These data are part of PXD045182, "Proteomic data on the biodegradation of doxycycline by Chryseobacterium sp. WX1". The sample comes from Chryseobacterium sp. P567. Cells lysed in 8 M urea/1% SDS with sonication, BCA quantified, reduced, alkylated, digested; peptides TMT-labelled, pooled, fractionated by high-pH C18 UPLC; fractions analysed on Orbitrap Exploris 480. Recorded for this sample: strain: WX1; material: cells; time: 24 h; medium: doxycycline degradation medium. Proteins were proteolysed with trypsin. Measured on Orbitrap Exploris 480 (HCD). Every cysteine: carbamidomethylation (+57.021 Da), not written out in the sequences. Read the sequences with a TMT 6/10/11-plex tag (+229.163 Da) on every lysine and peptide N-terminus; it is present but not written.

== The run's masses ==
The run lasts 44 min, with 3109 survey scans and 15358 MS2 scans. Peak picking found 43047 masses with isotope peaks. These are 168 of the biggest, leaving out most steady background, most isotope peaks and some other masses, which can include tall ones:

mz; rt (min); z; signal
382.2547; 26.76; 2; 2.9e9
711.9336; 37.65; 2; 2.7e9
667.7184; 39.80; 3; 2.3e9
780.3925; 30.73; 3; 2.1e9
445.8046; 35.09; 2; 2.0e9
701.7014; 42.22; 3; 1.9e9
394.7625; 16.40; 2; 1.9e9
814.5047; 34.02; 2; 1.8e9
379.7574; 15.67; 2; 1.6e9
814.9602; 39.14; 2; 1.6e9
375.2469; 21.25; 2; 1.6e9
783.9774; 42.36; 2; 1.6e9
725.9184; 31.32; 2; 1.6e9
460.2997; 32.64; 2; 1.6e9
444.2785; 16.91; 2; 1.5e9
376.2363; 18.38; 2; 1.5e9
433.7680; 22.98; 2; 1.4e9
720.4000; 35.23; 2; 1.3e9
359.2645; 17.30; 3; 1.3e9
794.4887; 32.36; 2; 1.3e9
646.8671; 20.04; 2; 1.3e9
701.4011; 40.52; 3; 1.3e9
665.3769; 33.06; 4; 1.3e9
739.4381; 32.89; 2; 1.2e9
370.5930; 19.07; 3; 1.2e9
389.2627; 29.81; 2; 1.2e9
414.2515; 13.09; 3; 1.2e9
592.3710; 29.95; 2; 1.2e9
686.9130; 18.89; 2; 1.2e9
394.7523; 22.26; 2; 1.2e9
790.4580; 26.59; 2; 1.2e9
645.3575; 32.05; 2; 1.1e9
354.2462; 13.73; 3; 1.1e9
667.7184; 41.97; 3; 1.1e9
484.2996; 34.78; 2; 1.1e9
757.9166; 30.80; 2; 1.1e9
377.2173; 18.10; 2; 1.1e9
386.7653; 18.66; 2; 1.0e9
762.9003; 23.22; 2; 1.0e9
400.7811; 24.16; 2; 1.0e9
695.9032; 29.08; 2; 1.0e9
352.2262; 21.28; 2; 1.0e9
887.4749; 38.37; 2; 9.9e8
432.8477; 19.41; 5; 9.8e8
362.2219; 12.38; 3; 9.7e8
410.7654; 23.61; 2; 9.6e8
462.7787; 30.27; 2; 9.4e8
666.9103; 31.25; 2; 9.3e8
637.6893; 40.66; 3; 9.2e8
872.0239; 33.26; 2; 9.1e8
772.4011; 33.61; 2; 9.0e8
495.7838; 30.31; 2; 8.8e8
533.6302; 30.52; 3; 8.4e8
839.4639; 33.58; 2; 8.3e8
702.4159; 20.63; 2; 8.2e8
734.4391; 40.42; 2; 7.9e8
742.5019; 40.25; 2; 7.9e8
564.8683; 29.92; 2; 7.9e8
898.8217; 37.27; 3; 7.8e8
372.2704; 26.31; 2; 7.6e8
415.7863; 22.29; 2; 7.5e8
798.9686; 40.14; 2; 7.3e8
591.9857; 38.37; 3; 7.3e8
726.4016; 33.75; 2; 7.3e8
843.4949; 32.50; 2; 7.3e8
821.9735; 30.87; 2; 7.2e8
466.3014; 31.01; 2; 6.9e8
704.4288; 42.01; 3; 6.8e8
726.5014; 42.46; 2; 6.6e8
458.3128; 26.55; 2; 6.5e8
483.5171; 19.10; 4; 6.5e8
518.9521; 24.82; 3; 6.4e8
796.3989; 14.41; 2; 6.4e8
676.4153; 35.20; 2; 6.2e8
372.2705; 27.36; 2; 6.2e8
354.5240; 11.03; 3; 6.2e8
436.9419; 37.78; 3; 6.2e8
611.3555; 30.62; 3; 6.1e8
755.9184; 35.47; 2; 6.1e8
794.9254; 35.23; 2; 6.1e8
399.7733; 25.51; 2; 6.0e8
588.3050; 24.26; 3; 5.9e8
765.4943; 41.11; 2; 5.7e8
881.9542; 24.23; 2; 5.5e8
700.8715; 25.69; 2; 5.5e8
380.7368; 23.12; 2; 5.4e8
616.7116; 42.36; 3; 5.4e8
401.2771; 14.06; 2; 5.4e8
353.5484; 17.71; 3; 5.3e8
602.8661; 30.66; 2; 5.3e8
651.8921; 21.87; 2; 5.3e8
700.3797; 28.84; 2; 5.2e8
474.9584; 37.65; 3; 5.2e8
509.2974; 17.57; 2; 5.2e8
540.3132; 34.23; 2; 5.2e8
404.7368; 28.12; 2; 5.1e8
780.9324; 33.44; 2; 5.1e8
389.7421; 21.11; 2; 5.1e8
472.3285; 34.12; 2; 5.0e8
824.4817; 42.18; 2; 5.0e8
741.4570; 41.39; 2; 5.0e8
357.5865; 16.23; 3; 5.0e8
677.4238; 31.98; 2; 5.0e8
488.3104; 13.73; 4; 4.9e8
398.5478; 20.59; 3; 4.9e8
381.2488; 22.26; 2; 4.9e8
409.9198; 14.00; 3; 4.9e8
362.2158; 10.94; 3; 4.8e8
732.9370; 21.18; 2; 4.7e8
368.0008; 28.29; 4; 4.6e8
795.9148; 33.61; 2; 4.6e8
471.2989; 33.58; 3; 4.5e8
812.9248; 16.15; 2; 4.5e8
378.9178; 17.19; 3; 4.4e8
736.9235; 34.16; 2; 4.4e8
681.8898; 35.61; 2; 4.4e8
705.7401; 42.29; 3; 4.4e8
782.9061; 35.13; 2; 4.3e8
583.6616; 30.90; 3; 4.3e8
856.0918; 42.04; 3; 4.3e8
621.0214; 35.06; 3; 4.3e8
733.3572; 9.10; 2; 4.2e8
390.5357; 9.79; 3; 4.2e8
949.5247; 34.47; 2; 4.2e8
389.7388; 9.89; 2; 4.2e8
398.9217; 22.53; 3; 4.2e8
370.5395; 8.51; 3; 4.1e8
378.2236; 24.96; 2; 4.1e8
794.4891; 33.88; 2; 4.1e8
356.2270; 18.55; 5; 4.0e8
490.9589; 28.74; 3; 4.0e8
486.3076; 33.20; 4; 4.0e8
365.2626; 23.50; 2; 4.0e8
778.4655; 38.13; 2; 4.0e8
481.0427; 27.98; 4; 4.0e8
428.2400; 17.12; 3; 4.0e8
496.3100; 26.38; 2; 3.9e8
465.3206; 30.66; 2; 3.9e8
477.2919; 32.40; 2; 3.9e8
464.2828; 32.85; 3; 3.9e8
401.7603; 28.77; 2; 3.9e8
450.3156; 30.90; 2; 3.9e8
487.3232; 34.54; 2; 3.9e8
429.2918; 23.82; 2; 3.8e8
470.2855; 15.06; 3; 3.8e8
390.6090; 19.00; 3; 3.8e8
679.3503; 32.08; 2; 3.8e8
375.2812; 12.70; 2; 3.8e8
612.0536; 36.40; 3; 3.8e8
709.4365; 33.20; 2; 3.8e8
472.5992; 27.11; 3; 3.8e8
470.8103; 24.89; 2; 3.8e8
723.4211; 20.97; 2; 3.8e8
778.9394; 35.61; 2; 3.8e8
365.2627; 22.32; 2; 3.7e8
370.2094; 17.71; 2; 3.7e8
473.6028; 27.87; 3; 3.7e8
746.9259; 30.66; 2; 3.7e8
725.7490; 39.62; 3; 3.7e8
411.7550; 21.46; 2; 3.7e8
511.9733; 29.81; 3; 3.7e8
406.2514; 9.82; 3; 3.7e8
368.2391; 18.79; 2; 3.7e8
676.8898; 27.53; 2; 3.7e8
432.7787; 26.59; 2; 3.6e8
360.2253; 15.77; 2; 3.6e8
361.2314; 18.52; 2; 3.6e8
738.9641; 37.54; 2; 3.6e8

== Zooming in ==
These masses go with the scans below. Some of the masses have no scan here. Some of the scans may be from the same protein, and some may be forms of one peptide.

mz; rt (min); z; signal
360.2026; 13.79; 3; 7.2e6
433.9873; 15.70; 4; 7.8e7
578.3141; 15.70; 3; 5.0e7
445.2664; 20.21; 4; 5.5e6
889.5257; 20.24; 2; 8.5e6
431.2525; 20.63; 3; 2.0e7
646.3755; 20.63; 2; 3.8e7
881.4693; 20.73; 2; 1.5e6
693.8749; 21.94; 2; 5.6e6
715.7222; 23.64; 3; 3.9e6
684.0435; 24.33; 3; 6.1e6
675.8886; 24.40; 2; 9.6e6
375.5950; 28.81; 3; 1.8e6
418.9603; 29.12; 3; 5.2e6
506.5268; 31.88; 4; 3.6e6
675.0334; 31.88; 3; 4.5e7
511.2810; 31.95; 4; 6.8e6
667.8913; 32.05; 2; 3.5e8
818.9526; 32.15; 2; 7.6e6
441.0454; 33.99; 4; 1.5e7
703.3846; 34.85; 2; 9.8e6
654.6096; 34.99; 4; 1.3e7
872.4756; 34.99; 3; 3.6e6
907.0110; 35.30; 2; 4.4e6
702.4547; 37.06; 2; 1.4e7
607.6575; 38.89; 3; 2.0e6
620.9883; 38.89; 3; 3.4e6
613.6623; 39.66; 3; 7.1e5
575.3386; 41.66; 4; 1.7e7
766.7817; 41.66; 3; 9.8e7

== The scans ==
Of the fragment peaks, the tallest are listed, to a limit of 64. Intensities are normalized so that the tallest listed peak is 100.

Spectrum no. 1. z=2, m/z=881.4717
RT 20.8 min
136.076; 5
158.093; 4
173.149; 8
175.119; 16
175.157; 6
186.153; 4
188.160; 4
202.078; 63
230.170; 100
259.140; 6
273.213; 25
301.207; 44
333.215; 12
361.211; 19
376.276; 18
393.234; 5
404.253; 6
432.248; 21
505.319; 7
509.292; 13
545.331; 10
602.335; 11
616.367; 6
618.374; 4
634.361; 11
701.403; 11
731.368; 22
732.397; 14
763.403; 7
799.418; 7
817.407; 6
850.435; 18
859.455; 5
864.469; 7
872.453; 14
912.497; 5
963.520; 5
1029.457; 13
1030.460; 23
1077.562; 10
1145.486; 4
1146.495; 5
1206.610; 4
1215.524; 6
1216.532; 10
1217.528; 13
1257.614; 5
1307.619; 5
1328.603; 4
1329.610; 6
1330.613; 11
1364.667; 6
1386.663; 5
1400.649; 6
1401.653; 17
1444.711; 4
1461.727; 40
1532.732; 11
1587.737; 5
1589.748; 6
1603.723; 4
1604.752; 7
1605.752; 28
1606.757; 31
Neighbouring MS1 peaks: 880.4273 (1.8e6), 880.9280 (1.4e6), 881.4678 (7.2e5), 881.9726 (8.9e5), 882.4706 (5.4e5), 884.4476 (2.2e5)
Rank 1: APGTENLSEEEK
Estimated probability: 90%
Source protein: VOC family protein (EG352_05935, A0AAD1DUQ7, Chryseobacterium indologenes)
Peak assignments: 230.170 whole tag; 301.207 b1; 1461.727 y11; 273.213 a1; 731.368 y11(2+); 376.276 y1; 850.435 y5; 634.361 y3; 1077.562 y7; 505.319 y2; 763.403 y4; 799.418 b6; 1364.667 y10; 1257.614 b10; 912.497 b7; 1386.663 b11; 963.520 y6; 1444.711 y11-17; 1206.610 y8

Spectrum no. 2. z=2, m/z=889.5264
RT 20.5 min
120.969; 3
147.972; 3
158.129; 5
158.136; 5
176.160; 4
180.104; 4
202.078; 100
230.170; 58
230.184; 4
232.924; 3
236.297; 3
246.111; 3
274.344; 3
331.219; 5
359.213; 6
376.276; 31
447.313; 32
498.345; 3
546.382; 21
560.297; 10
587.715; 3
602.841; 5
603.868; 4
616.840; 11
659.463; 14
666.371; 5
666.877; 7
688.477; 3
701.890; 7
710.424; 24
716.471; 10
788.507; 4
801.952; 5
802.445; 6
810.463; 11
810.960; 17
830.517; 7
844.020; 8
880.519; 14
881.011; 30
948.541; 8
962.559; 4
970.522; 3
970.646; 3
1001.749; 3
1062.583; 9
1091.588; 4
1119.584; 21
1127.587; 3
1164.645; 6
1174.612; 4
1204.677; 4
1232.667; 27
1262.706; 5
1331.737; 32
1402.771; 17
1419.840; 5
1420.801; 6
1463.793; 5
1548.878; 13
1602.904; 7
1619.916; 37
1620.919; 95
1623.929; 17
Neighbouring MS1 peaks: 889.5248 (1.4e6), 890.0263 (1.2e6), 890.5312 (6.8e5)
Rank 1: EKNCEIVAK
Estimated probability: 99%
Source protein: Small ribosomal subunit protein bS6 (rpsF, A0A411DL44, Chryseobacterium indologenes)
Peak assignments: 230.170 whole tag; 447.313 y2; 1331.737 b7; 376.276 y1; 881.011 p-17(2+); 1232.667 b6; 710.424 y8(2+); 546.382 y3; 1119.584 b5; 1402.771 b8; 880.519 p-18(2+); 659.463 y4; 616.840 b6(2+); 716.471 b2; 560.297 b5(2+); 1062.583 y7; 948.541 y6; 666.877 b7(2+) isotope; 701.890 b8(2+); 830.517 b3; 359.213 b1; 1419.840 y8; 666.371 b7(2+); 331.219 a1; 1091.588 a5; 1204.677 a6; 788.507 y5; 688.477 a2

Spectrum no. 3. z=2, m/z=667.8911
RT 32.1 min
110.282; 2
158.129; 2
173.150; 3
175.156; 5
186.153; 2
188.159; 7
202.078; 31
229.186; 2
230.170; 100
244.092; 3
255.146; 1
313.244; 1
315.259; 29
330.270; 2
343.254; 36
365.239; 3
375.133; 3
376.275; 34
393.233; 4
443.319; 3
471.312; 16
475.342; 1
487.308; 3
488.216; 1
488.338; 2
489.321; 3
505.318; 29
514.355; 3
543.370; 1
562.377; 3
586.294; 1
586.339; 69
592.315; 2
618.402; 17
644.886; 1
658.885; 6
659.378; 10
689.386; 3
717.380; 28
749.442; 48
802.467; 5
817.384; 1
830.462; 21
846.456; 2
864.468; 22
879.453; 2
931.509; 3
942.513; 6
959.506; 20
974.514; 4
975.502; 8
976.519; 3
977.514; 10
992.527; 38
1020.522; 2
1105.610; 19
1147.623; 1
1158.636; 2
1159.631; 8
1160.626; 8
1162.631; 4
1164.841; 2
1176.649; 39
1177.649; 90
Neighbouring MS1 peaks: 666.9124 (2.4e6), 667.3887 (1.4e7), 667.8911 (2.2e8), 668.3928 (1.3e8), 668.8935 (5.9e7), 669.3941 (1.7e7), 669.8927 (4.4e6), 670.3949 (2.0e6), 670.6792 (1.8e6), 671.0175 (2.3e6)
Rank 1: IQDMIEK
Estimated probability: 99%
Source protein: Sigma-54-dependent Fis family transcriptional regulator (EG352_01895, A0A1Z3VZM3, Chryseobacterium indologenes)
Peak assignments: 230.170 whole tag; 586.339 b3; 749.442 y4; 992.527 y6; 343.254 b1; 376.275 y1; 315.259 a1; 505.318 y2; 717.380 b4; 864.468 y5; 830.462 b5; 959.506 b6; 618.402 y3; 471.312 b2; 659.378 p-17(2+); 975.502 y6-17; 658.885 p-18(2+); 802.467 a5; 974.514 y6-18; 244.092 internal QD; 931.509 a6; 375.133 internal QDM; 487.308 y2-18; 443.319 a2; 689.386 a4; 846.456 y5-18; 488.216 internal QDMI

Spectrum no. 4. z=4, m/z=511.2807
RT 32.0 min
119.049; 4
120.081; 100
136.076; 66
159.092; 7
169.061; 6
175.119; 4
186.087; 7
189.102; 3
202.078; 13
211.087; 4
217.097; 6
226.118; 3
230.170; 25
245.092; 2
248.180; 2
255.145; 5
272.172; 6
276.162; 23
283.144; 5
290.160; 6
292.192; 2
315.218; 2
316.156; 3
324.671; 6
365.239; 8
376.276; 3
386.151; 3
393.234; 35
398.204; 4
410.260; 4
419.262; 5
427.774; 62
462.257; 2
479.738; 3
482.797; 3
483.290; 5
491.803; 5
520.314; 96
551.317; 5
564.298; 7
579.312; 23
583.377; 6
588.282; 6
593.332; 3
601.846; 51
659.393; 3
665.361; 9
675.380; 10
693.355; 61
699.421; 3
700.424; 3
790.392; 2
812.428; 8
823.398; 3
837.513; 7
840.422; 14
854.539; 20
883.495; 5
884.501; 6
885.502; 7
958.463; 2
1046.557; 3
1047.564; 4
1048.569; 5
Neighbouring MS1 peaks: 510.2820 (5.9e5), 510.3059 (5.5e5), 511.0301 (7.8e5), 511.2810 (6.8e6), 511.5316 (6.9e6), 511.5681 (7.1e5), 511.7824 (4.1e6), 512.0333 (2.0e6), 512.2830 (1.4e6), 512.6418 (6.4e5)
Rank 1: YWNFYGQPQKPR
Estimated probability: 99%
Source protein: TonB-dependent receptor (EU348_07110, A0A411DKR3, Chryseobacterium indologenes)
Peak assignments: 120.081 imm F; 520.314 y7(2+); 136.076 imm Y; 427.774 y5(2+); 693.355 b3; 601.846 y8(2+); 393.234 b1; 230.170 whole tag; 579.312 b2; 854.539 y5; 840.422 b4; 675.380 y9(2+); 665.361 a3; 812.428 a4; 365.239 a1; 159.092 imm W; 186.087 internal GQ; 837.513 y5-17; 272.172 y2; 583.377 internal PQK; 483.290 y6-17(2+); 491.803 y6(2+); 551.317 a2; 419.262 y5-17(2+); 255.145 y2-17; 175.119 y1; 823.398 b4-17; 593.332 y8-17(2+); 226.118 internal QP; 315.218 y3(2+)

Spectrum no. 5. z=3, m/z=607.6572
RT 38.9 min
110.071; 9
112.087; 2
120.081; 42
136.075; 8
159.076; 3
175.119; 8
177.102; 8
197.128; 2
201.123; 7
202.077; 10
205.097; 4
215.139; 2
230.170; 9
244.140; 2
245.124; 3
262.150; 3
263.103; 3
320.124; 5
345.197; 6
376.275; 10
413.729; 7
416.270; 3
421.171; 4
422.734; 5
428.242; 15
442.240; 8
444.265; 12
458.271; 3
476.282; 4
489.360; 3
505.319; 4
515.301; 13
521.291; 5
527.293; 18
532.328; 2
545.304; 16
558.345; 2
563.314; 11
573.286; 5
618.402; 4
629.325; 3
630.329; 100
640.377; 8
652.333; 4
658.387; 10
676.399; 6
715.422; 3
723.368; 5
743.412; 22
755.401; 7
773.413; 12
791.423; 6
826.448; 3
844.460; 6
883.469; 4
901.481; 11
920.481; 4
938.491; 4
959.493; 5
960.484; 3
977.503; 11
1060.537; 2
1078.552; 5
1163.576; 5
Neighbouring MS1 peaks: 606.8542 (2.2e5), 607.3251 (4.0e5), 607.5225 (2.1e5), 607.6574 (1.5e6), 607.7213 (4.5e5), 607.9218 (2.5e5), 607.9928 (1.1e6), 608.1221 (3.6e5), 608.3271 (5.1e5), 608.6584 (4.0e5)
Rank 1: DVADITGFDIS(-18.01)TISR
Estimated probability: 55%
Could also be: DVADITGFDIST(-18.01)ISR (confidence 30%)
Same sequence; the site is what is uncertain.
Source protein: RNA polymerase sigma-54 factor (rpoN, A0A411DJT4, Chryseobacterium indologenes)
Peak assignments under the best match: 630.329 b4; 120.081 imm F; 743.412 b5; 527.293 y5-18; 545.304 y5; 515.301 b3; 773.413 y7; 444.265 b2; 901.481 b7; 977.503 y9; 658.387 y6; 230.170 whole tag; 640.377 y6-18; 175.119 y1; 177.102 internal GF-28; 201.123 internal IS; 755.401 y7-18; 345.197 b1; 844.460 b6; 320.124 internal GFD; 959.493 y9-18; 1163.576 b9; 1078.552 y10; 920.481 y8; 205.097 internal GF; 476.282 y4; 421.171 internal TGFD; 883.469 b7-18; 263.103 internal FD; 826.448 b6-18; 960.484 y9-17; 458.271 y4-18; 245.124 y2-17; 262.150 y2; 715.422 a5; 416.270 a2; 159.076 internal TG; 1060.537 y10-18; 244.140 y2-18; 112.087 imm R-17; 215.139 internal IT; 197.128 internal IT-18

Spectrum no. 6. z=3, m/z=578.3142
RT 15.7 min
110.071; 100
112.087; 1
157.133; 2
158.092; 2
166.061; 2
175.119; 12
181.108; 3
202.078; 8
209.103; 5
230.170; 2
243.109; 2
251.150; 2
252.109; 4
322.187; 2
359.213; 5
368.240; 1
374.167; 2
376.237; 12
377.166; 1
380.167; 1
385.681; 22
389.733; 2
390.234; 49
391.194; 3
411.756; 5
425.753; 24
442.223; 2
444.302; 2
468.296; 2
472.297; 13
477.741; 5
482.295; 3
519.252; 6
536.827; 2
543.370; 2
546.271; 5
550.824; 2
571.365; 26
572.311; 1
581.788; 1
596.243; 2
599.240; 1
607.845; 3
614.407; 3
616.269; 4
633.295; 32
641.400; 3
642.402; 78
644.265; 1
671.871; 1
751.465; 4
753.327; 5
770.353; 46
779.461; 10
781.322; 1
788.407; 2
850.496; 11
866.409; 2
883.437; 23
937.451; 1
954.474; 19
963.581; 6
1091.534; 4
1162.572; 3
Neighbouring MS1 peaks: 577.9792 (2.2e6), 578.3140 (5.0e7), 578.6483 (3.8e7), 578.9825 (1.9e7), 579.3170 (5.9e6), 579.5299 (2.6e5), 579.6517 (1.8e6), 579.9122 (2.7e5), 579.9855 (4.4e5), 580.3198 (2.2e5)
Rank 1: ELVAHAIHNQSER
Estimated probability: 99%
Source protein: Sigma-54-dependent Fis family transcriptional regulator (EG352_01895, A0A1Z3VZM3, Chryseobacterium indologenes)
Peak assignments: 110.071 imm H; 642.402 b4; 390.234 b5(2+); 770.353 y6; 633.295 y5; 571.365 b3; 425.753 b6(2+); 883.437 y7; 385.681 y6(2+); 954.474 y8; 472.297 b2; 175.119 y1; 850.496 b6; 779.461 b5; 519.252 y4; 963.581 b7; 477.741 y8(2+); 359.213 b1; 753.327 y6-17; 546.271 y9(2+); 209.103 internal AH; 751.465 a5; 252.109 internal HN; 616.269 y5-17; 1091.534 y9; 391.194 y3; 181.108 internal AH-28; 482.295 b7(2+); 614.407 a4; 1162.572 y10; 607.845 b9(2+); 442.223 y7(2+); 550.824 b8(2+); 444.302 a2; 158.092 y1-17; 251.150 internal IH; 322.187 internal HAI; 543.370 a3; 243.109 internal NQ; 230.170 whole tag; 374.167 y3-17; 866.409 y7-17; 937.451 y8-17; 671.871 b10(2+); 380.167 internal HNQ; 377.166 y6-17(2+); 572.311 p-18(3+); 112.087 imm R-17; 581.788 y10(2+)

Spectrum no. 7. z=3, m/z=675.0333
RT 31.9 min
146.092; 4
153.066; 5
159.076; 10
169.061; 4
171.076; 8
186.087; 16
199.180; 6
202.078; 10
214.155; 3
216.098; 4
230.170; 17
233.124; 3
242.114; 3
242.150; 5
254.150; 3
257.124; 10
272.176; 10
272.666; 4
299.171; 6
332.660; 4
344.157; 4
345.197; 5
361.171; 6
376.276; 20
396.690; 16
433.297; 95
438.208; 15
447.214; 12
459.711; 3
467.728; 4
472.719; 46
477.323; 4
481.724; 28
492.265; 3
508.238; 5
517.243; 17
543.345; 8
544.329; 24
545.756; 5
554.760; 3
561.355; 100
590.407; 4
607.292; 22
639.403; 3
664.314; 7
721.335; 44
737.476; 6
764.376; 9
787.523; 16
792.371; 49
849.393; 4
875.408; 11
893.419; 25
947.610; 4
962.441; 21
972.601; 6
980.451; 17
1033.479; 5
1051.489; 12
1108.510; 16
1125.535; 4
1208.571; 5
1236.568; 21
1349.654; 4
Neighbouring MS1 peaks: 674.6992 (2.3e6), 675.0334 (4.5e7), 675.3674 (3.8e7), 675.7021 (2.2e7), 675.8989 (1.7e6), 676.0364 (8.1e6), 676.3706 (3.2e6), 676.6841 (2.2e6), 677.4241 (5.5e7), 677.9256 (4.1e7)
Rank 1: DFN(+0.98)GGATSAGQLIQGK
Estimated probability: 99%
Source protein: SusC/RagA family TonB-linked outer membrane protein (EU348_09365, A0A411DLY8, Chryseobacterium indologenes)
Peak assignments: 561.355 y3; 433.297 y2; 792.371 b6; 721.335 b5; 893.419 b7; 544.329 y3-17; 607.292 b3; 1236.568 b11; 962.441 b8-18; 376.276 y1; 980.451 b8; 230.170 whole tag; 1108.510 b10; 787.523 y5; 186.087 internal GQ; 1051.489 b9; 875.408 b7-18; 159.076 internal SA; 257.124 internal AGQ; 764.376 a6; 543.345 y3-18; 664.314 b4; 299.171 internal GQL; 972.601 y7; 242.150 internal QL; 1033.479 b9-18; 345.197 b1; 1208.571 a11; 344.157 internal SAGQ; 1349.654 b12; 272.666 y3-17(2+); 216.098 internal SAG; 492.265 b2; 214.155 internal QL-28

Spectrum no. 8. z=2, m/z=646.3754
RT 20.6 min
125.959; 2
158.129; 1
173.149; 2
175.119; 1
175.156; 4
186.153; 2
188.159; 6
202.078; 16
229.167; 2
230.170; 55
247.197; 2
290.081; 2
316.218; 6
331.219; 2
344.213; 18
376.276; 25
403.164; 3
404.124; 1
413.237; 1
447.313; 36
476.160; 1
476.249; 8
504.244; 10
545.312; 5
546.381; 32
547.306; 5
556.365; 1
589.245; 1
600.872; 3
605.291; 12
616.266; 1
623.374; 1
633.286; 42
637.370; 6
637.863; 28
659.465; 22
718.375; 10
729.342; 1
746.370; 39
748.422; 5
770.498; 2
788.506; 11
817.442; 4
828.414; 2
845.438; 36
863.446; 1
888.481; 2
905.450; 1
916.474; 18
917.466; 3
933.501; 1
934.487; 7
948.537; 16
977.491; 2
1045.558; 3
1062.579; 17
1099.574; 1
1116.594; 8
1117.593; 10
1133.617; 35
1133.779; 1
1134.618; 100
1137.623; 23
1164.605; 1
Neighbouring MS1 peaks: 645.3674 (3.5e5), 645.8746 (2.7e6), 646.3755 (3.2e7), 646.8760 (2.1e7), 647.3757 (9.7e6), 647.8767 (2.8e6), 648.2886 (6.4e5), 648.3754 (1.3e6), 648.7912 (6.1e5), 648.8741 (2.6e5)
Against scan 2, this peptide measures about 486.30 Da lighter. Recurring here: scan 2's y1, y2, y3, y4, y5 and y6. Shifted by that mass: scan 2's b3 to 344.213 (b1 here), b5 to 633.286 (b3 here), b6 to 746.370 (b4 here), b7 to 845.438 (b5 here), b8 to 916.474 (b6 here).
Rank 1: NCEIVAK
Estimated probability: 99%
Source protein: Small ribosomal subunit protein bS6 (rpsF, A0A411DL44, Chryseobacterium indologenes)
Peak assignments: 230.170 whole tag; 633.286 b3; 746.370 b4; 447.313 y2; 845.438 b5; 546.381 y3; 637.863 p-17(2+); 376.276 y1; 659.465 y4; 344.213 b1; 916.474 b6; 948.537 y6; 605.291 a3; 788.506 y5; 504.244 b2; 718.375 a4; 476.249 a2; 316.218 a1; 637.370 p-18(2+); 817.442 a5; 403.164 internal CEI; 290.081 internal CE; 888.481 a6; 828.414 b5-17; 770.498 y5-18; 413.237 internal EIVA; 729.342 b4-17

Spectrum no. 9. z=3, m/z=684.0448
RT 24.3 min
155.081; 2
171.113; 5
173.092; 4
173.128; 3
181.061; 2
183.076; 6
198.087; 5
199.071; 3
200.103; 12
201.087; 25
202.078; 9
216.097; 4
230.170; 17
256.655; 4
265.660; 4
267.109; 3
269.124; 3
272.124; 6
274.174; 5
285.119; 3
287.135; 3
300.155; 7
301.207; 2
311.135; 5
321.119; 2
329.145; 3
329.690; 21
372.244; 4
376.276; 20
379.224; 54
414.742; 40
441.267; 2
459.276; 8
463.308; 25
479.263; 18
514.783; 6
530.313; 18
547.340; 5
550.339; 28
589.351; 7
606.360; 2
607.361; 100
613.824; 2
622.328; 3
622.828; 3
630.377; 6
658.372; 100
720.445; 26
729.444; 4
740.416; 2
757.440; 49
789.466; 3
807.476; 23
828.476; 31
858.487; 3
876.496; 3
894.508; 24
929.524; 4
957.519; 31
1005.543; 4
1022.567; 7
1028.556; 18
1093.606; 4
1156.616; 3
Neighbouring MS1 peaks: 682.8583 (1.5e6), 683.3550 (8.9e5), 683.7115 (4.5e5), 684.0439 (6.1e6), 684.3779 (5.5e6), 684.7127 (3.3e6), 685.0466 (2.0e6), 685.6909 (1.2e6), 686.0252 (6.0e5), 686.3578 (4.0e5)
Rank 1: AASAQVAQ(+0.98)AQSSLGSSK
Estimated probability: 99%
Source protein: Efflux RND transporter periplasmic adaptor subunit (EU348_18565, A0A411DRV0, Chryseobacterium indologenes)
Peak assignments: 658.372 b5; 607.361 y4; 757.440 b6; 957.519 b8; 828.476 b7; 550.339 y3; 720.445 y5; 463.308 y2; 201.087 internal AQ(+0.98); 894.508 y7; 807.476 y6; 376.276 y1; 530.313 b4; 1028.556 b9; 230.170 whole tag; 200.103 internal AQ; 459.276 b3; 300.155 internal VAQ(+0.98); 589.351 y4-18; 1022.567 y8; 272.124 internal AQ(+0.98)A; 630.377 a5; 198.087 internal QS-18; 171.113 internal VA; 372.244 b2; 1093.606 y9; 729.444 a6; 929.524 a8; 1005.543 y8-17; 173.092 internal AQ(+0.98)-28; 216.097 internal QS; 269.124 internal SAQ-18; 287.135 internal SAQ; 876.496 y7-18; 1156.616 b10; 329.145 internal Q(+0.98)AQ; 789.466 y6-18; 301.207 b1; 740.416 b6-17; 441.267 b3-18

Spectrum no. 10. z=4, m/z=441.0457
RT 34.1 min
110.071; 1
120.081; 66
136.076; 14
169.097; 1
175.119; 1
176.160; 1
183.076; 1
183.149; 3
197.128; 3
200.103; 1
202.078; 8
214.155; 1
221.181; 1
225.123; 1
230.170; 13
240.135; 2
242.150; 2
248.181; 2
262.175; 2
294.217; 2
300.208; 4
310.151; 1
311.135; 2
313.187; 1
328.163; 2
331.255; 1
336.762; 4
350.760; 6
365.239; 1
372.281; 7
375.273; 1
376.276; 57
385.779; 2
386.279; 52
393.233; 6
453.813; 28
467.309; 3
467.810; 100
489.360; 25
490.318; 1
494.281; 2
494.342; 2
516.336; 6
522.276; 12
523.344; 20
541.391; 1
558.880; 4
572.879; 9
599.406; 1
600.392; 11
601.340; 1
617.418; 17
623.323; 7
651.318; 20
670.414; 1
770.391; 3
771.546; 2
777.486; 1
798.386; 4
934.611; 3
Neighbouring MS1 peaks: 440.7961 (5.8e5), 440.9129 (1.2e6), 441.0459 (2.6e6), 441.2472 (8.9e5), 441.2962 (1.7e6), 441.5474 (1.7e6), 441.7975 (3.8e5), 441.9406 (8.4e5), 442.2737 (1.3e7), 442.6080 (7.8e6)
Rank 1: KLAYPIQLK
Estimated probability: 99%
Source protein: Small ribosomal subunit protein bS6 (rpsF, A0A411DL44, Chryseobacterium indologenes)
Peak assignments: 467.810 b4(2+); 376.276 y1; 386.279 b3(2+); 489.360 y2; 617.418 y3; 136.076 imm Y; 230.170 whole tag; 600.392 y3-17; 572.879 b6(2+); 516.336 b5(2+); 350.760 b2(2+); 934.611 b4; 771.546 b3; 242.150 internal IQ; 294.217 b1(2+); 599.406 y3-18; 214.155 internal IQ-28

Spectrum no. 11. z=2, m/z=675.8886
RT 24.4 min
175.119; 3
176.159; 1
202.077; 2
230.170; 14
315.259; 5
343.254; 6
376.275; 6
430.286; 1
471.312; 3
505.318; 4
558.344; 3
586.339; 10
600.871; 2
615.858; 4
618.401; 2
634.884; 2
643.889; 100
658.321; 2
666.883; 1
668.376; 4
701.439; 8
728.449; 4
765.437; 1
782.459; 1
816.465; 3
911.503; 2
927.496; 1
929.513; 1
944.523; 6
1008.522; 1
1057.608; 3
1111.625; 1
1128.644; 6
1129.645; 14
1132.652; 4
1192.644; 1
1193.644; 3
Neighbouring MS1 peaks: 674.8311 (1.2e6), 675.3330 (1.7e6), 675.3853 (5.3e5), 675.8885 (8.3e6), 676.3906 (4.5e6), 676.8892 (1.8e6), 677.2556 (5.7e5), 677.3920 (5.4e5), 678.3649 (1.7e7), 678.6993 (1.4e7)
Relative to scan 3, this peptide measures about 15.99 Da heavier. Shared peaks include scan 3's b1, b2, b3, y1, y2 and y3. Moved by the same mass: that scan's y4 to 765.437, y6 to 1008.522.
Rank 1: IQDM(+15.99)IEK
Estimated probability: 99%
Source protein: Sigma-54-dependent Fis family transcriptional regulator (EG352_01895, A0A1Z3VZM3, Chryseobacterium indologenes)
Peak assignments: 643.889 p-64(2+); 230.170 whole tag; 586.339 b3; 701.439 y4-64; 343.254 b1; 376.275 y1; 944.523 y6-64; 315.259 a1; 505.318 y2; 558.344 a3; 471.312 b2; 816.465 y5-64; 911.503 b6-64; 618.401 y3; 765.437 y4; 782.459 b5-64; 666.883 p-18(2+); 1008.522 y6

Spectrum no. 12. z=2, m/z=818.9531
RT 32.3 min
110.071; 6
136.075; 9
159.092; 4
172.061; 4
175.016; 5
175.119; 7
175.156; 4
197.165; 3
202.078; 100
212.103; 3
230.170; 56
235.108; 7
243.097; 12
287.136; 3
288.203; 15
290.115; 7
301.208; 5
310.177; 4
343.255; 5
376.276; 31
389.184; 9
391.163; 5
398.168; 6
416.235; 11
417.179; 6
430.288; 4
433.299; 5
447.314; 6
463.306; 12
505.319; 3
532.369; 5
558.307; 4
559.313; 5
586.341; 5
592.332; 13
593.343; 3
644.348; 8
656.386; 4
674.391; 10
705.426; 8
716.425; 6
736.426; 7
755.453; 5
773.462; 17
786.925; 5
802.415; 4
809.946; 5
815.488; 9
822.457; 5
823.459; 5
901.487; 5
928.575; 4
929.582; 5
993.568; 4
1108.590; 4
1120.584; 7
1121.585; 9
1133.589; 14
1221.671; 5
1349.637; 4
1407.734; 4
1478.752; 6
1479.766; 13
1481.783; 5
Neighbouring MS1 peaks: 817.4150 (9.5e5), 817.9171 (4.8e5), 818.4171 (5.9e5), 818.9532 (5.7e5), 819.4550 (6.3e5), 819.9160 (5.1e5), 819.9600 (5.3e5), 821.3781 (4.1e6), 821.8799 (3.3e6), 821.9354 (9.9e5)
Rank 1: ADIDSAVSCLK
Estimated probability: 99%
Source protein: Sigma-54-dependent Fis family transcriptional regulator (EG352_01895, A0A1Z3VZM3, Chryseobacterium indologenes)
Peak assignments: 230.170 whole tag; 376.276 y1; 416.235 b2; 644.348 b4; 736.426 y4; 301.208 b1; 901.487 b7; 1221.671 y9; 809.946 p-18(2+); 993.568 y7; 1108.590 y8; 802.415 b6

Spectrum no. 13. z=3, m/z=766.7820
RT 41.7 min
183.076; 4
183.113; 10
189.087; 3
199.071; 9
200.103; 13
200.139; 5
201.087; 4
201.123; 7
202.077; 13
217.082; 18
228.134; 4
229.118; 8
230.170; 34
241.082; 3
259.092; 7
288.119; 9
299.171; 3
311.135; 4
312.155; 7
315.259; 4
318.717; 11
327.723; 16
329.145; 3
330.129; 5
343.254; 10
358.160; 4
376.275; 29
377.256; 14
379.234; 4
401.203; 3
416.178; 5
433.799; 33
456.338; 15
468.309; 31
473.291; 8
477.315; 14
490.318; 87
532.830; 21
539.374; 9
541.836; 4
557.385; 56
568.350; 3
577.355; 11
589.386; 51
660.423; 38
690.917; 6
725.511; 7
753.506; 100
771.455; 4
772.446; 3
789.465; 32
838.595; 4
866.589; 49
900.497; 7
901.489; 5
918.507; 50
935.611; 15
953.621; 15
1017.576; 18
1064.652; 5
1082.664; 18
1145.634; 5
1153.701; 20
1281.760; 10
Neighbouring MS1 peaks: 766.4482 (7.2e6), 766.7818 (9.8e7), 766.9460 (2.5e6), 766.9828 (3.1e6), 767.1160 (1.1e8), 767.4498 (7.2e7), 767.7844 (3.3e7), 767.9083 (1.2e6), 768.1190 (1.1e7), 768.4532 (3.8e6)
Rank 1: ILTPVLSEAQVEEAVNK
Estimated probability: 99%
Source protein: Small ribosomal subunit protein bS6 (rpsF, A0A411DL44, Chryseobacterium indologenes)
Peak assignments: 753.506 b5; 490.318 y2; 557.385 b3; 589.386 y3; 918.507 y6; 866.589 b6; 660.423 y4; 230.170 whole tag; 789.465 y5; 376.275 y1; 1153.701 b9; 217.082 internal SE; 1082.664 b8; 1017.576 y7; 953.621 b7; 456.338 b2; 935.611 b7-18; 200.103 internal AQ; 183.113 internal LS-18; 1281.760 b10; 343.254 b1; 539.374 b3-18; 288.119 internal SEA; 199.071 internal SE-18; 473.291 y2-17; 229.118 internal VE; 259.092 internal EE; 725.511 a5; 201.123 internal LS; 900.497 y6-18; 416.178 internal SEAQ; 901.489 y6-17; 1145.634 y8; 1064.652 b8-18; 200.139 internal QV-28; 330.129 internal EEA; 183.076 internal EA-18; 771.455 y5-18; 311.135 internal EAQ-18; 838.595 a6; 228.134 internal QV; 315.259 a1; 201.087 internal EA; 358.160 internal VEE; 329.145 internal EAQ; 401.203 internal LSEA; 772.446 y5-17; 189.087 internal SE-28; 241.082 internal EE-18; 299.171 internal AQV

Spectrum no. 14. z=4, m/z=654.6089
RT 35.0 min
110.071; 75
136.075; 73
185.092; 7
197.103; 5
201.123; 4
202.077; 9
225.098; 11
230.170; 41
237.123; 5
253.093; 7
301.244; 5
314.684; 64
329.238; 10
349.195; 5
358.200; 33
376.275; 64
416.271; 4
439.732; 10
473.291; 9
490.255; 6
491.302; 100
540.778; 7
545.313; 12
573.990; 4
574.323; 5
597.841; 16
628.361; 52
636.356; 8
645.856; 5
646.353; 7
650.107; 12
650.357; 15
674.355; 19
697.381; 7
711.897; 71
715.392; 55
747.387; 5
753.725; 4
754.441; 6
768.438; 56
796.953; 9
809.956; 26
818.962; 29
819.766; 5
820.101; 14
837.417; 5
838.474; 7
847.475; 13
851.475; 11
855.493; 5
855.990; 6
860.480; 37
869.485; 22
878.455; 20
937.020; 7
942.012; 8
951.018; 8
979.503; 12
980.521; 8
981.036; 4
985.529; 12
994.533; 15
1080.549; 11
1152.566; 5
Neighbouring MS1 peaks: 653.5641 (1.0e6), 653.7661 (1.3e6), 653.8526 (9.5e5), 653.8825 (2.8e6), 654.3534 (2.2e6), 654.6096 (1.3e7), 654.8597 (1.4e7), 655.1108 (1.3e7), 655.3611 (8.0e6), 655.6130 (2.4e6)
Rank 1: VSEEYKDILTTYSHDK
Estimated probability: 99%
Source protein: RNA polymerase sigma-54 factor (rpoN, A0A411DJT4, Chryseobacterium indologenes)
Peak assignments: 491.302 y2; 110.071 imm H; 136.075 imm Y; 711.897 b8(2+); 376.275 y1; 314.684 y3(2+); 768.438 b9(2+); 715.392 y4; 628.361 y3; 230.170 whole tag; 860.480 b11-18(2+); 358.200 y4(2+); 818.962 b10(2+); 809.956 b10-18(2+); 869.485 b11(2+); 878.455 y5; 674.355 b4; 597.841 b6(2+); 650.357 p-17(4+); 994.533 b13(2+); 979.503 y6; 545.313 b3; 650.107 p-18(4+); 985.529 b13-18(2+); 1080.549 y7; 225.098 internal SH; 329.238 b1; 439.732 y5(2+); 473.291 y2-18; 636.356 internal YKD; 951.018 b12(2+); 942.012 b12-18(2+); 697.381 y4-18; 540.778 y7(2+); 646.353 b7-18(2+); 253.093 internal HD; 490.255 y6(2+); 301.244 a1; 197.103 internal SH-28; 747.387 b15(3+); 349.195 y4-18(2+); 837.417 b5; 416.271 b2

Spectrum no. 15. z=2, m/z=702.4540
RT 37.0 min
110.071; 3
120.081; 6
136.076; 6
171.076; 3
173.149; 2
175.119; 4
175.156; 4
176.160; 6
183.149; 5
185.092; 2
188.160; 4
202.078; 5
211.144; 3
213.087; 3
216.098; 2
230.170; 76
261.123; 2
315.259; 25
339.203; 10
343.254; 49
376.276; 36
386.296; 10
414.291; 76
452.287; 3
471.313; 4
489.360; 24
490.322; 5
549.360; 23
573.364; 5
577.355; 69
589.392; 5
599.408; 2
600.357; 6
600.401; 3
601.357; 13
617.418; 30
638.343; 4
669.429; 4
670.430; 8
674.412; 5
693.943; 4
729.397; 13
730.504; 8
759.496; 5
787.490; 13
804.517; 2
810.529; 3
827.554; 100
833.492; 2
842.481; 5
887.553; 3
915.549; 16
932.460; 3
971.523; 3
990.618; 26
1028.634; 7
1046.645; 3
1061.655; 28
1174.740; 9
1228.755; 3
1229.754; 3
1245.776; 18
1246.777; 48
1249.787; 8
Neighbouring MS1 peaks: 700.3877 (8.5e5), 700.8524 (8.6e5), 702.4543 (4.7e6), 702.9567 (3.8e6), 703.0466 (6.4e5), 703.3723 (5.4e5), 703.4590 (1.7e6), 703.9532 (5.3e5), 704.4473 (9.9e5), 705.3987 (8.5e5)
Compared with scan 10, this peptide measures about 357.26 Da lighter. The peaks in common include that scan's y1, y2 and y3. Moved by the same mass: that scan's b3 to 414.291 (b2 here), b4 to 577.355 (b3 here).
Rank 1: LAYPIQLK
Estimated probability: 99%
Source protein: Small ribosomal subunit protein bS6 (rpsF, A0A411DL44, Chryseobacterium indologenes)
Peak assignments: 827.554 y5; 414.291 b2; 230.170 whole tag; 577.355 b3; 343.254 b1; 376.276 y1; 617.418 y3; 1061.655 y7; 990.618 y6; 315.259 a1; 489.360 y2; 549.360 a3; 915.549 b6; 787.490 b5; 339.203 internal PIQ; 386.296 a2; 730.504 y4; 1028.634 b7; 136.076 imm Y; 183.149 internal PI-28; 674.412 b4; 759.496 a5; 693.943 p-17(2+); 810.529 y5-17; 452.287 internal PIQL; 887.553 a6; 211.144 internal PI; 261.123 internal YP; 599.408 y3-18

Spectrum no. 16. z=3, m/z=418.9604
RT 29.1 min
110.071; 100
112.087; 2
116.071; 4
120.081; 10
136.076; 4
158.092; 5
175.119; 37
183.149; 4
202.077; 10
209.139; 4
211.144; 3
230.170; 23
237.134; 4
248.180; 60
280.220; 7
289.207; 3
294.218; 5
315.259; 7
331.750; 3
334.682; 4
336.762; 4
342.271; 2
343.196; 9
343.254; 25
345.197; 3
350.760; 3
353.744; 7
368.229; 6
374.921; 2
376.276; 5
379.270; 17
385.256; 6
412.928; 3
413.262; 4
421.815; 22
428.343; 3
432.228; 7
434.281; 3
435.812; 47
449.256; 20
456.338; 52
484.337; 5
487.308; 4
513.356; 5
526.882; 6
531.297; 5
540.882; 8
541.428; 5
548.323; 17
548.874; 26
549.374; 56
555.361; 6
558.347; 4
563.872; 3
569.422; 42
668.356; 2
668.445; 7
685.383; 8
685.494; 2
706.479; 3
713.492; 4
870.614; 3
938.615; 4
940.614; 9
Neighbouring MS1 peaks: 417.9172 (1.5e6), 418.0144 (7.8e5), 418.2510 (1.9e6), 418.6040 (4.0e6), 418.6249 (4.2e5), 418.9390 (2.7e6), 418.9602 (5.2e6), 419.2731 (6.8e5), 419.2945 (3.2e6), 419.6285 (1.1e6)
Rank 1: none found

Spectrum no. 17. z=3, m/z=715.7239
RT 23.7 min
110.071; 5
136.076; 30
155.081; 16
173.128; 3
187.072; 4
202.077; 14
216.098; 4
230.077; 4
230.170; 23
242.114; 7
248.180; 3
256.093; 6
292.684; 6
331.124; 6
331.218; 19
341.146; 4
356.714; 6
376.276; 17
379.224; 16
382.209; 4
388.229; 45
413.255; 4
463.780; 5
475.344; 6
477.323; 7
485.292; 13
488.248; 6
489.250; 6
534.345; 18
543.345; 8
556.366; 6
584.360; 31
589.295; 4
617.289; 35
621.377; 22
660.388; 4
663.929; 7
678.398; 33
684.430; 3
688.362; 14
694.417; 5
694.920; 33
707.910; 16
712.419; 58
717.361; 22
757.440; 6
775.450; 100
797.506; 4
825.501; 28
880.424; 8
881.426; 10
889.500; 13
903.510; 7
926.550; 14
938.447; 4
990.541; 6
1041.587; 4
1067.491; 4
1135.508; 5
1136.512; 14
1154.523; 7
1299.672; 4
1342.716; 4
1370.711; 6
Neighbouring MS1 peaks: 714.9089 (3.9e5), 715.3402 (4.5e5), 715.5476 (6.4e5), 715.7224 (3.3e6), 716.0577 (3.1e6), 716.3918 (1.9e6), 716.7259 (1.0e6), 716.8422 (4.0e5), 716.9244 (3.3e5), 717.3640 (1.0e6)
Rank 1: TPGVQITN(+0.98)NSGAPGSGTK
Estimated probability: 85%
Could also be: TPGVQITNN(+0.98)SGAPGSGTK (confidence 15%)
Same sequence; the site is what is uncertain.
Source protein: SusC/RagA family TonB-linked outer membrane protein (EU348_09365, A0A411DLY8, Chryseobacterium indologenes)
Peak assignments under the best match: 775.450 y6; 712.419 b5; 388.229 y6(2+); 678.398 y5; 584.360 b4; 825.501 b6; 230.170 whole tag; 621.377 y4; 331.218 b1; 534.345 y3; 376.276 y1; 379.224 y6-18(2+); 155.081 internal PG; 926.550 b7; 485.292 b3; 477.323 y2; 242.114 internal PGS; 903.510 y8; 556.366 a4; 757.440 y6-18; 990.541 y9; 1370.711 b12; 331.124 internal TN(+0.98)N; 797.506 a6; 1041.587 b8; 382.209 internal PGVQ; 1299.672 b11; 1342.716 a12; 660.388 y5-18; 216.098 internal SGA; 230.077 internal N(+0.98)N

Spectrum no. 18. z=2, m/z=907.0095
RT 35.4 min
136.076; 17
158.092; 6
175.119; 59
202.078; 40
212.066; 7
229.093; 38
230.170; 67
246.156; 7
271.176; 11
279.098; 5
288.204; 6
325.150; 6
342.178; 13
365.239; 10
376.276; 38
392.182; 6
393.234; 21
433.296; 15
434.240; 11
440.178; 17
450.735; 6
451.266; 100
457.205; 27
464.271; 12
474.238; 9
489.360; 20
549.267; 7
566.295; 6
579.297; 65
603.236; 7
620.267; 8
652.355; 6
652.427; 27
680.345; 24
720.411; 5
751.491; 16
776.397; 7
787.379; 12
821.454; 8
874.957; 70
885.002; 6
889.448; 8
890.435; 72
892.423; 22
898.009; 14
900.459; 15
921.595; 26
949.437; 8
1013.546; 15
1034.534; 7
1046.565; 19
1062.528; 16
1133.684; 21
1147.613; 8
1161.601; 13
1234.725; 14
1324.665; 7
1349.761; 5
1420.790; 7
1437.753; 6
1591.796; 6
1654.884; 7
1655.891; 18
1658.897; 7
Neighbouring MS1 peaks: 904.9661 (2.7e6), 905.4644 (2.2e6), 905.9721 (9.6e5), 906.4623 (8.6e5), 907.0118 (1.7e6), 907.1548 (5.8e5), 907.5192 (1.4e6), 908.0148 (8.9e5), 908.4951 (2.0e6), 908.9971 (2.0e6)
Rank 1: YADTPN(+0.98)GIVYLK
Estimated probability: 98%
Source protein: RNA polymerase sigma-54 factor (rpoN, A0A411DJT4, Chryseobacterium indologenes)
Peak assignments: 230.170 whole tag; 579.297 b3; 376.276 y1; 652.427 y3; 921.595 y6; 680.345 b4; 892.423 b6; 393.234 b1; 1133.684 y8; 489.360 y2; 136.076 imm Y; 751.491 y4; 1062.528 b8; 1234.725 y9; 898.009 p-18(2+); 1161.601 b9; 464.271 b2; 365.239 a1; 949.437 b7; 1324.665 b10; 1034.534 a8; 1420.790 y11; 652.355 a4; 1437.753 b11; 1349.761 y10

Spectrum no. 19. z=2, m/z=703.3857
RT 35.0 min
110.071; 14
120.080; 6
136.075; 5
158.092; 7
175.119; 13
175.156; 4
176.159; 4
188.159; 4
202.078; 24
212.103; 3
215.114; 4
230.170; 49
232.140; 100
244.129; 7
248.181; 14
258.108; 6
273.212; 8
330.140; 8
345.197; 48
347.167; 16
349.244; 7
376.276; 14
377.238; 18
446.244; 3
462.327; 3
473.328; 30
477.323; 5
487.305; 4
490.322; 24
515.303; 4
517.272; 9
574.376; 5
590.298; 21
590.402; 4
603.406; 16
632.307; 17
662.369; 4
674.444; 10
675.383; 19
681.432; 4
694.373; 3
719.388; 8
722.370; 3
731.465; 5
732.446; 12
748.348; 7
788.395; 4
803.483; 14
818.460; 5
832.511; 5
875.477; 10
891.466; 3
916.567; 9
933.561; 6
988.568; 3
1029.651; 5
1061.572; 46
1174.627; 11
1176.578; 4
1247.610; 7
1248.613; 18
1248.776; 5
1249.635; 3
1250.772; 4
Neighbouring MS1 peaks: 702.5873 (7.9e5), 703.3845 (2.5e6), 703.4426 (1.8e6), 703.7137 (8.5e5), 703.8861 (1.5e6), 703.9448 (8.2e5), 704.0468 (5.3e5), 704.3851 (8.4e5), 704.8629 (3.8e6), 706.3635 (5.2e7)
Rank 1: N(+0.98)GIFGVGLADGR
Estimated probability: 99%
Source protein: Uncharacterized protein (EU348_10445, A0A411DMI5, Chryseobacterium indologenes)
Peak assignments: 232.140 y2; 230.170 whole tag; 345.197 b1; 1061.572 y11; 347.167 y3; 175.119 y1; 1174.627 b10; 875.477 b7; 330.140 y3-17; 719.388 b5; 158.092 y1-17; 120.080 imm F; 818.460 b6; 515.303 b3; 215.114 y2-17; 487.305 a3; 662.369 b4; 988.568 b8; 694.373 p-18(2+); 891.466 y9

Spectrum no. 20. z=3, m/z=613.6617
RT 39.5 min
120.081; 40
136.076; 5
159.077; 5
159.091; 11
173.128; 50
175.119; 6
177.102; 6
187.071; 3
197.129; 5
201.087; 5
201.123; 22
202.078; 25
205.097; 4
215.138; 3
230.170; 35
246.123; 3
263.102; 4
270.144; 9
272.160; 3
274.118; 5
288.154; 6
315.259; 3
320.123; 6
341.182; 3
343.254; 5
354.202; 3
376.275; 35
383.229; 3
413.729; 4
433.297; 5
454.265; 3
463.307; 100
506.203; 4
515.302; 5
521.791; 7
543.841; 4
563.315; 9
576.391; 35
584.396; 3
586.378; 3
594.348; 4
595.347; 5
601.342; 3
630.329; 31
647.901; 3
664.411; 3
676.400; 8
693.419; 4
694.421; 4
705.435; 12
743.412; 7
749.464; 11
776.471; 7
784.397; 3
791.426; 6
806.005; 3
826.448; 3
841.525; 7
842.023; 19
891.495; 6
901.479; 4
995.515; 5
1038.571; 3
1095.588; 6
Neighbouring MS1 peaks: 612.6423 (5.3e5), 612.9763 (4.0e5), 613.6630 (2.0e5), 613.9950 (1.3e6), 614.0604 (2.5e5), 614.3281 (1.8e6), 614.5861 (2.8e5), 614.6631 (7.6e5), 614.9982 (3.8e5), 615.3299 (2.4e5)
Rank 1: DVADITGFDISTISR
Estimated probability: 99%
Source protein: RNA polymerase sigma-54 factor (rpoN, A0A411DJT4, Chryseobacterium indologenes)
Peak assignments: 120.081 imm F; 230.170 whole tag; 630.329 b4; 563.315 y5; 676.400 y6; 743.412 b5; 791.426 y7; 175.119 y1; 515.302 b3; 995.515 y9; 901.479 b7; 826.448 b6-18

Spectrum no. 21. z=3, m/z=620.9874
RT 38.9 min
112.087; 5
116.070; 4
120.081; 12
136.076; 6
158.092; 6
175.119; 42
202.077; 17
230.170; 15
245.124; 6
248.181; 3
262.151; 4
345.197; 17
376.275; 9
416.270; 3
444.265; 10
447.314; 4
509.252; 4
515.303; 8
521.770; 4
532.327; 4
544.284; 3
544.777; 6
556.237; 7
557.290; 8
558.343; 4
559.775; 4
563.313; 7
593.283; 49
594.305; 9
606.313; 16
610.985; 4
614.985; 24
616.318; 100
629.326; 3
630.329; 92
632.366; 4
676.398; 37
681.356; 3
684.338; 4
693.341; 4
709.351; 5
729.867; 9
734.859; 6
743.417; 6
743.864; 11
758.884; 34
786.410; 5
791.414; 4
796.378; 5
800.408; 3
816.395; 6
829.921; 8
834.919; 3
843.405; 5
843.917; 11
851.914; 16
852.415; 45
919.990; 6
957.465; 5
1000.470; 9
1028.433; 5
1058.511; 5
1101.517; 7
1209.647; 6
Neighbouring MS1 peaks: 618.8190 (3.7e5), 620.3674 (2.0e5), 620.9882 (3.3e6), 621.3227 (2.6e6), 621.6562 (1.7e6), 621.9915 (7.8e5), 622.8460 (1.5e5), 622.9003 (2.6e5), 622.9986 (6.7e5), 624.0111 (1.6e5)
Against scan 20, the neutral mass is about 21.98 Da heavier. Shared peaks include that scan's b3, b4, b5, y1, y5 and y6.
Rank 1: DVADITGFDISTISR + a sodium ion in place of a proton (+21.982 Da) (site open)
Estimated probability: 90%
Source protein: RNA polymerase sigma-54 factor (rpoN, A0A411DJT4, Chryseobacterium indologenes)
Peak assignments: 616.318 y11(2+); 630.329 b4; 175.119 y1; 676.398 y6; 758.884 y14(2+); 614.985 p-18(3+); 345.197 b1; 230.170 whole tag; 120.081 imm F; 444.265 b2; 1000.470 y9-17; 515.303 b3; 563.313 y5; 1101.517 y10-17; 245.124 y2-17; 743.417 b5; 158.092 y1-17; 112.087 imm R-17; 709.351 y13(2+); 796.378 y7-17; 559.775 y10(2+); 509.252 y9(2+); 262.151 y2; 416.270 a2

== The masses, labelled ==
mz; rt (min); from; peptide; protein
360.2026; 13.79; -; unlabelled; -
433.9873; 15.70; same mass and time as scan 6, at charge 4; ELVAHAIHNQSER; Sigma-54-dependent Fis family transcriptional regulator (A0A1Z3VZM3)
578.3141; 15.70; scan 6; ELVAHAIHNQSER; Sigma-54-dependent Fis family transcriptional regulator (A0A1Z3VZM3)
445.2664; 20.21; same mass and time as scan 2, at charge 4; EKNCEIVAK; rpsF
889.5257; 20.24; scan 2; EKNCEIVAK; rpsF
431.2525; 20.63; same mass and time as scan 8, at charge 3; NCEIVAK; rpsF
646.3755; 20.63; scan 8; NCEIVAK; rpsF
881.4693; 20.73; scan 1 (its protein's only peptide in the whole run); APGTENLSEEEK; VOC family protein (A0AAD1DUQ7) (rests on one peptide)
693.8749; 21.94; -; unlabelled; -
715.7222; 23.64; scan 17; TPGVQITN(+0.98)NSGAPGSGTK (site uncertain); SusC/RagA family TonB-linked outer membrane protein (A0A411DLY8)
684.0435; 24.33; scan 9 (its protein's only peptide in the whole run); AASAQVAQ(+0.98)AQSSLGSSK; Efflux RND transporter periplasmic adaptor subunit (A0A411DRV0) (rests on one peptide)
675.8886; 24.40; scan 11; IQDM(+15.99)IEK; Sigma-54-dependent Fis family transcriptional regulator (A0A1Z3VZM3)
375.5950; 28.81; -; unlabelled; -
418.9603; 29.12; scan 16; unlabelled; -
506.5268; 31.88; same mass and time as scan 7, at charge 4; DFN(+0.98)GGATSAGQLIQGK; SusC/RagA family TonB-linked outer membrane protein (A0A411DLY8)
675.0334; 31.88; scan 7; DFN(+0.98)GGATSAGQLIQGK; SusC/RagA family TonB-linked outer membrane protein (A0A411DLY8)
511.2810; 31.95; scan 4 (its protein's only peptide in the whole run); YWNFYGQPQKPR; TonB-dependent receptor (A0A411DKR3) (rests on one peptide)
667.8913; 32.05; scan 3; IQDMIEK; Sigma-54-dependent Fis family transcriptional regulator (A0A1Z3VZM3)
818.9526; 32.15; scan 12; ADIDSAVSCLK; Sigma-54-dependent Fis family transcriptional regulator (A0A1Z3VZM3)
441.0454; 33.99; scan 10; KLAYPIQLK; rpsF
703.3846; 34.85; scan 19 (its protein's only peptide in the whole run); N(+0.98)GIFGVGLADGR; Uncharacterized protein (A0A411DMI5) (rests on one peptide)
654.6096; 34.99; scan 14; VSEEYKDILTTYSHDK; rpoN
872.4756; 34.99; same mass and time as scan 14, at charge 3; VSEEYKDILTTYSHDK; rpoN
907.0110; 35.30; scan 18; YADTPN(+0.98)GIVYLK; rpoN
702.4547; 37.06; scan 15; LAYPIQLK; rpsF
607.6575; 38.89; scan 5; DVADITGFDIS(-18.01)TISR (site uncertain); rpoN
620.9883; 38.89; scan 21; DVADITGFDISTISR + a sodium ion in place of a proton (+21.982 Da) (site open); rpoN
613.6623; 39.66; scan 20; DVADITGFDISTISR; rpoN
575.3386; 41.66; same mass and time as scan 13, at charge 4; ILTPVLSEAQVEEAVNK; rpsF
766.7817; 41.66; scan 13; ILTPVLSEAQVEEAVNK; rpsF

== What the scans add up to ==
- Scans 2, 8, 10, 13 and 15: 5 peptides of Small ribosomal subunit protein bS6 (rpsF, A0A411DL44, Chryseobacterium indologenes). These scans cover residues 9-25, 32-40 and 47-55 of its 113 residues.
- Scans 3, 6, 11 and 12: 3 peptides of Sigma-54-dependent Fis family transcriptional regulator (EG352_01895, A0A1Z3VZM3, Chryseobacterium indologenes). These scans cover residues 85-95, 158-164 and 183-195 of its 394 residues.
- Scans 5, 14, 18, 20 and 21: 3 peptides of RNA polymerase sigma-54 factor (rpoN, A0A411DJT4, Chryseobacterium indologenes). These scans cover residues 302-317, 380-394 and 400-411 of its 487 residues.
- Scans 7 and 17: 2 peptides of SusC/RagA family TonB-linked outer membrane protein (EU348_09365, A0A411DLY8, Chryseobacterium indologenes). These scans cover residues 62-95 of its 922 residues.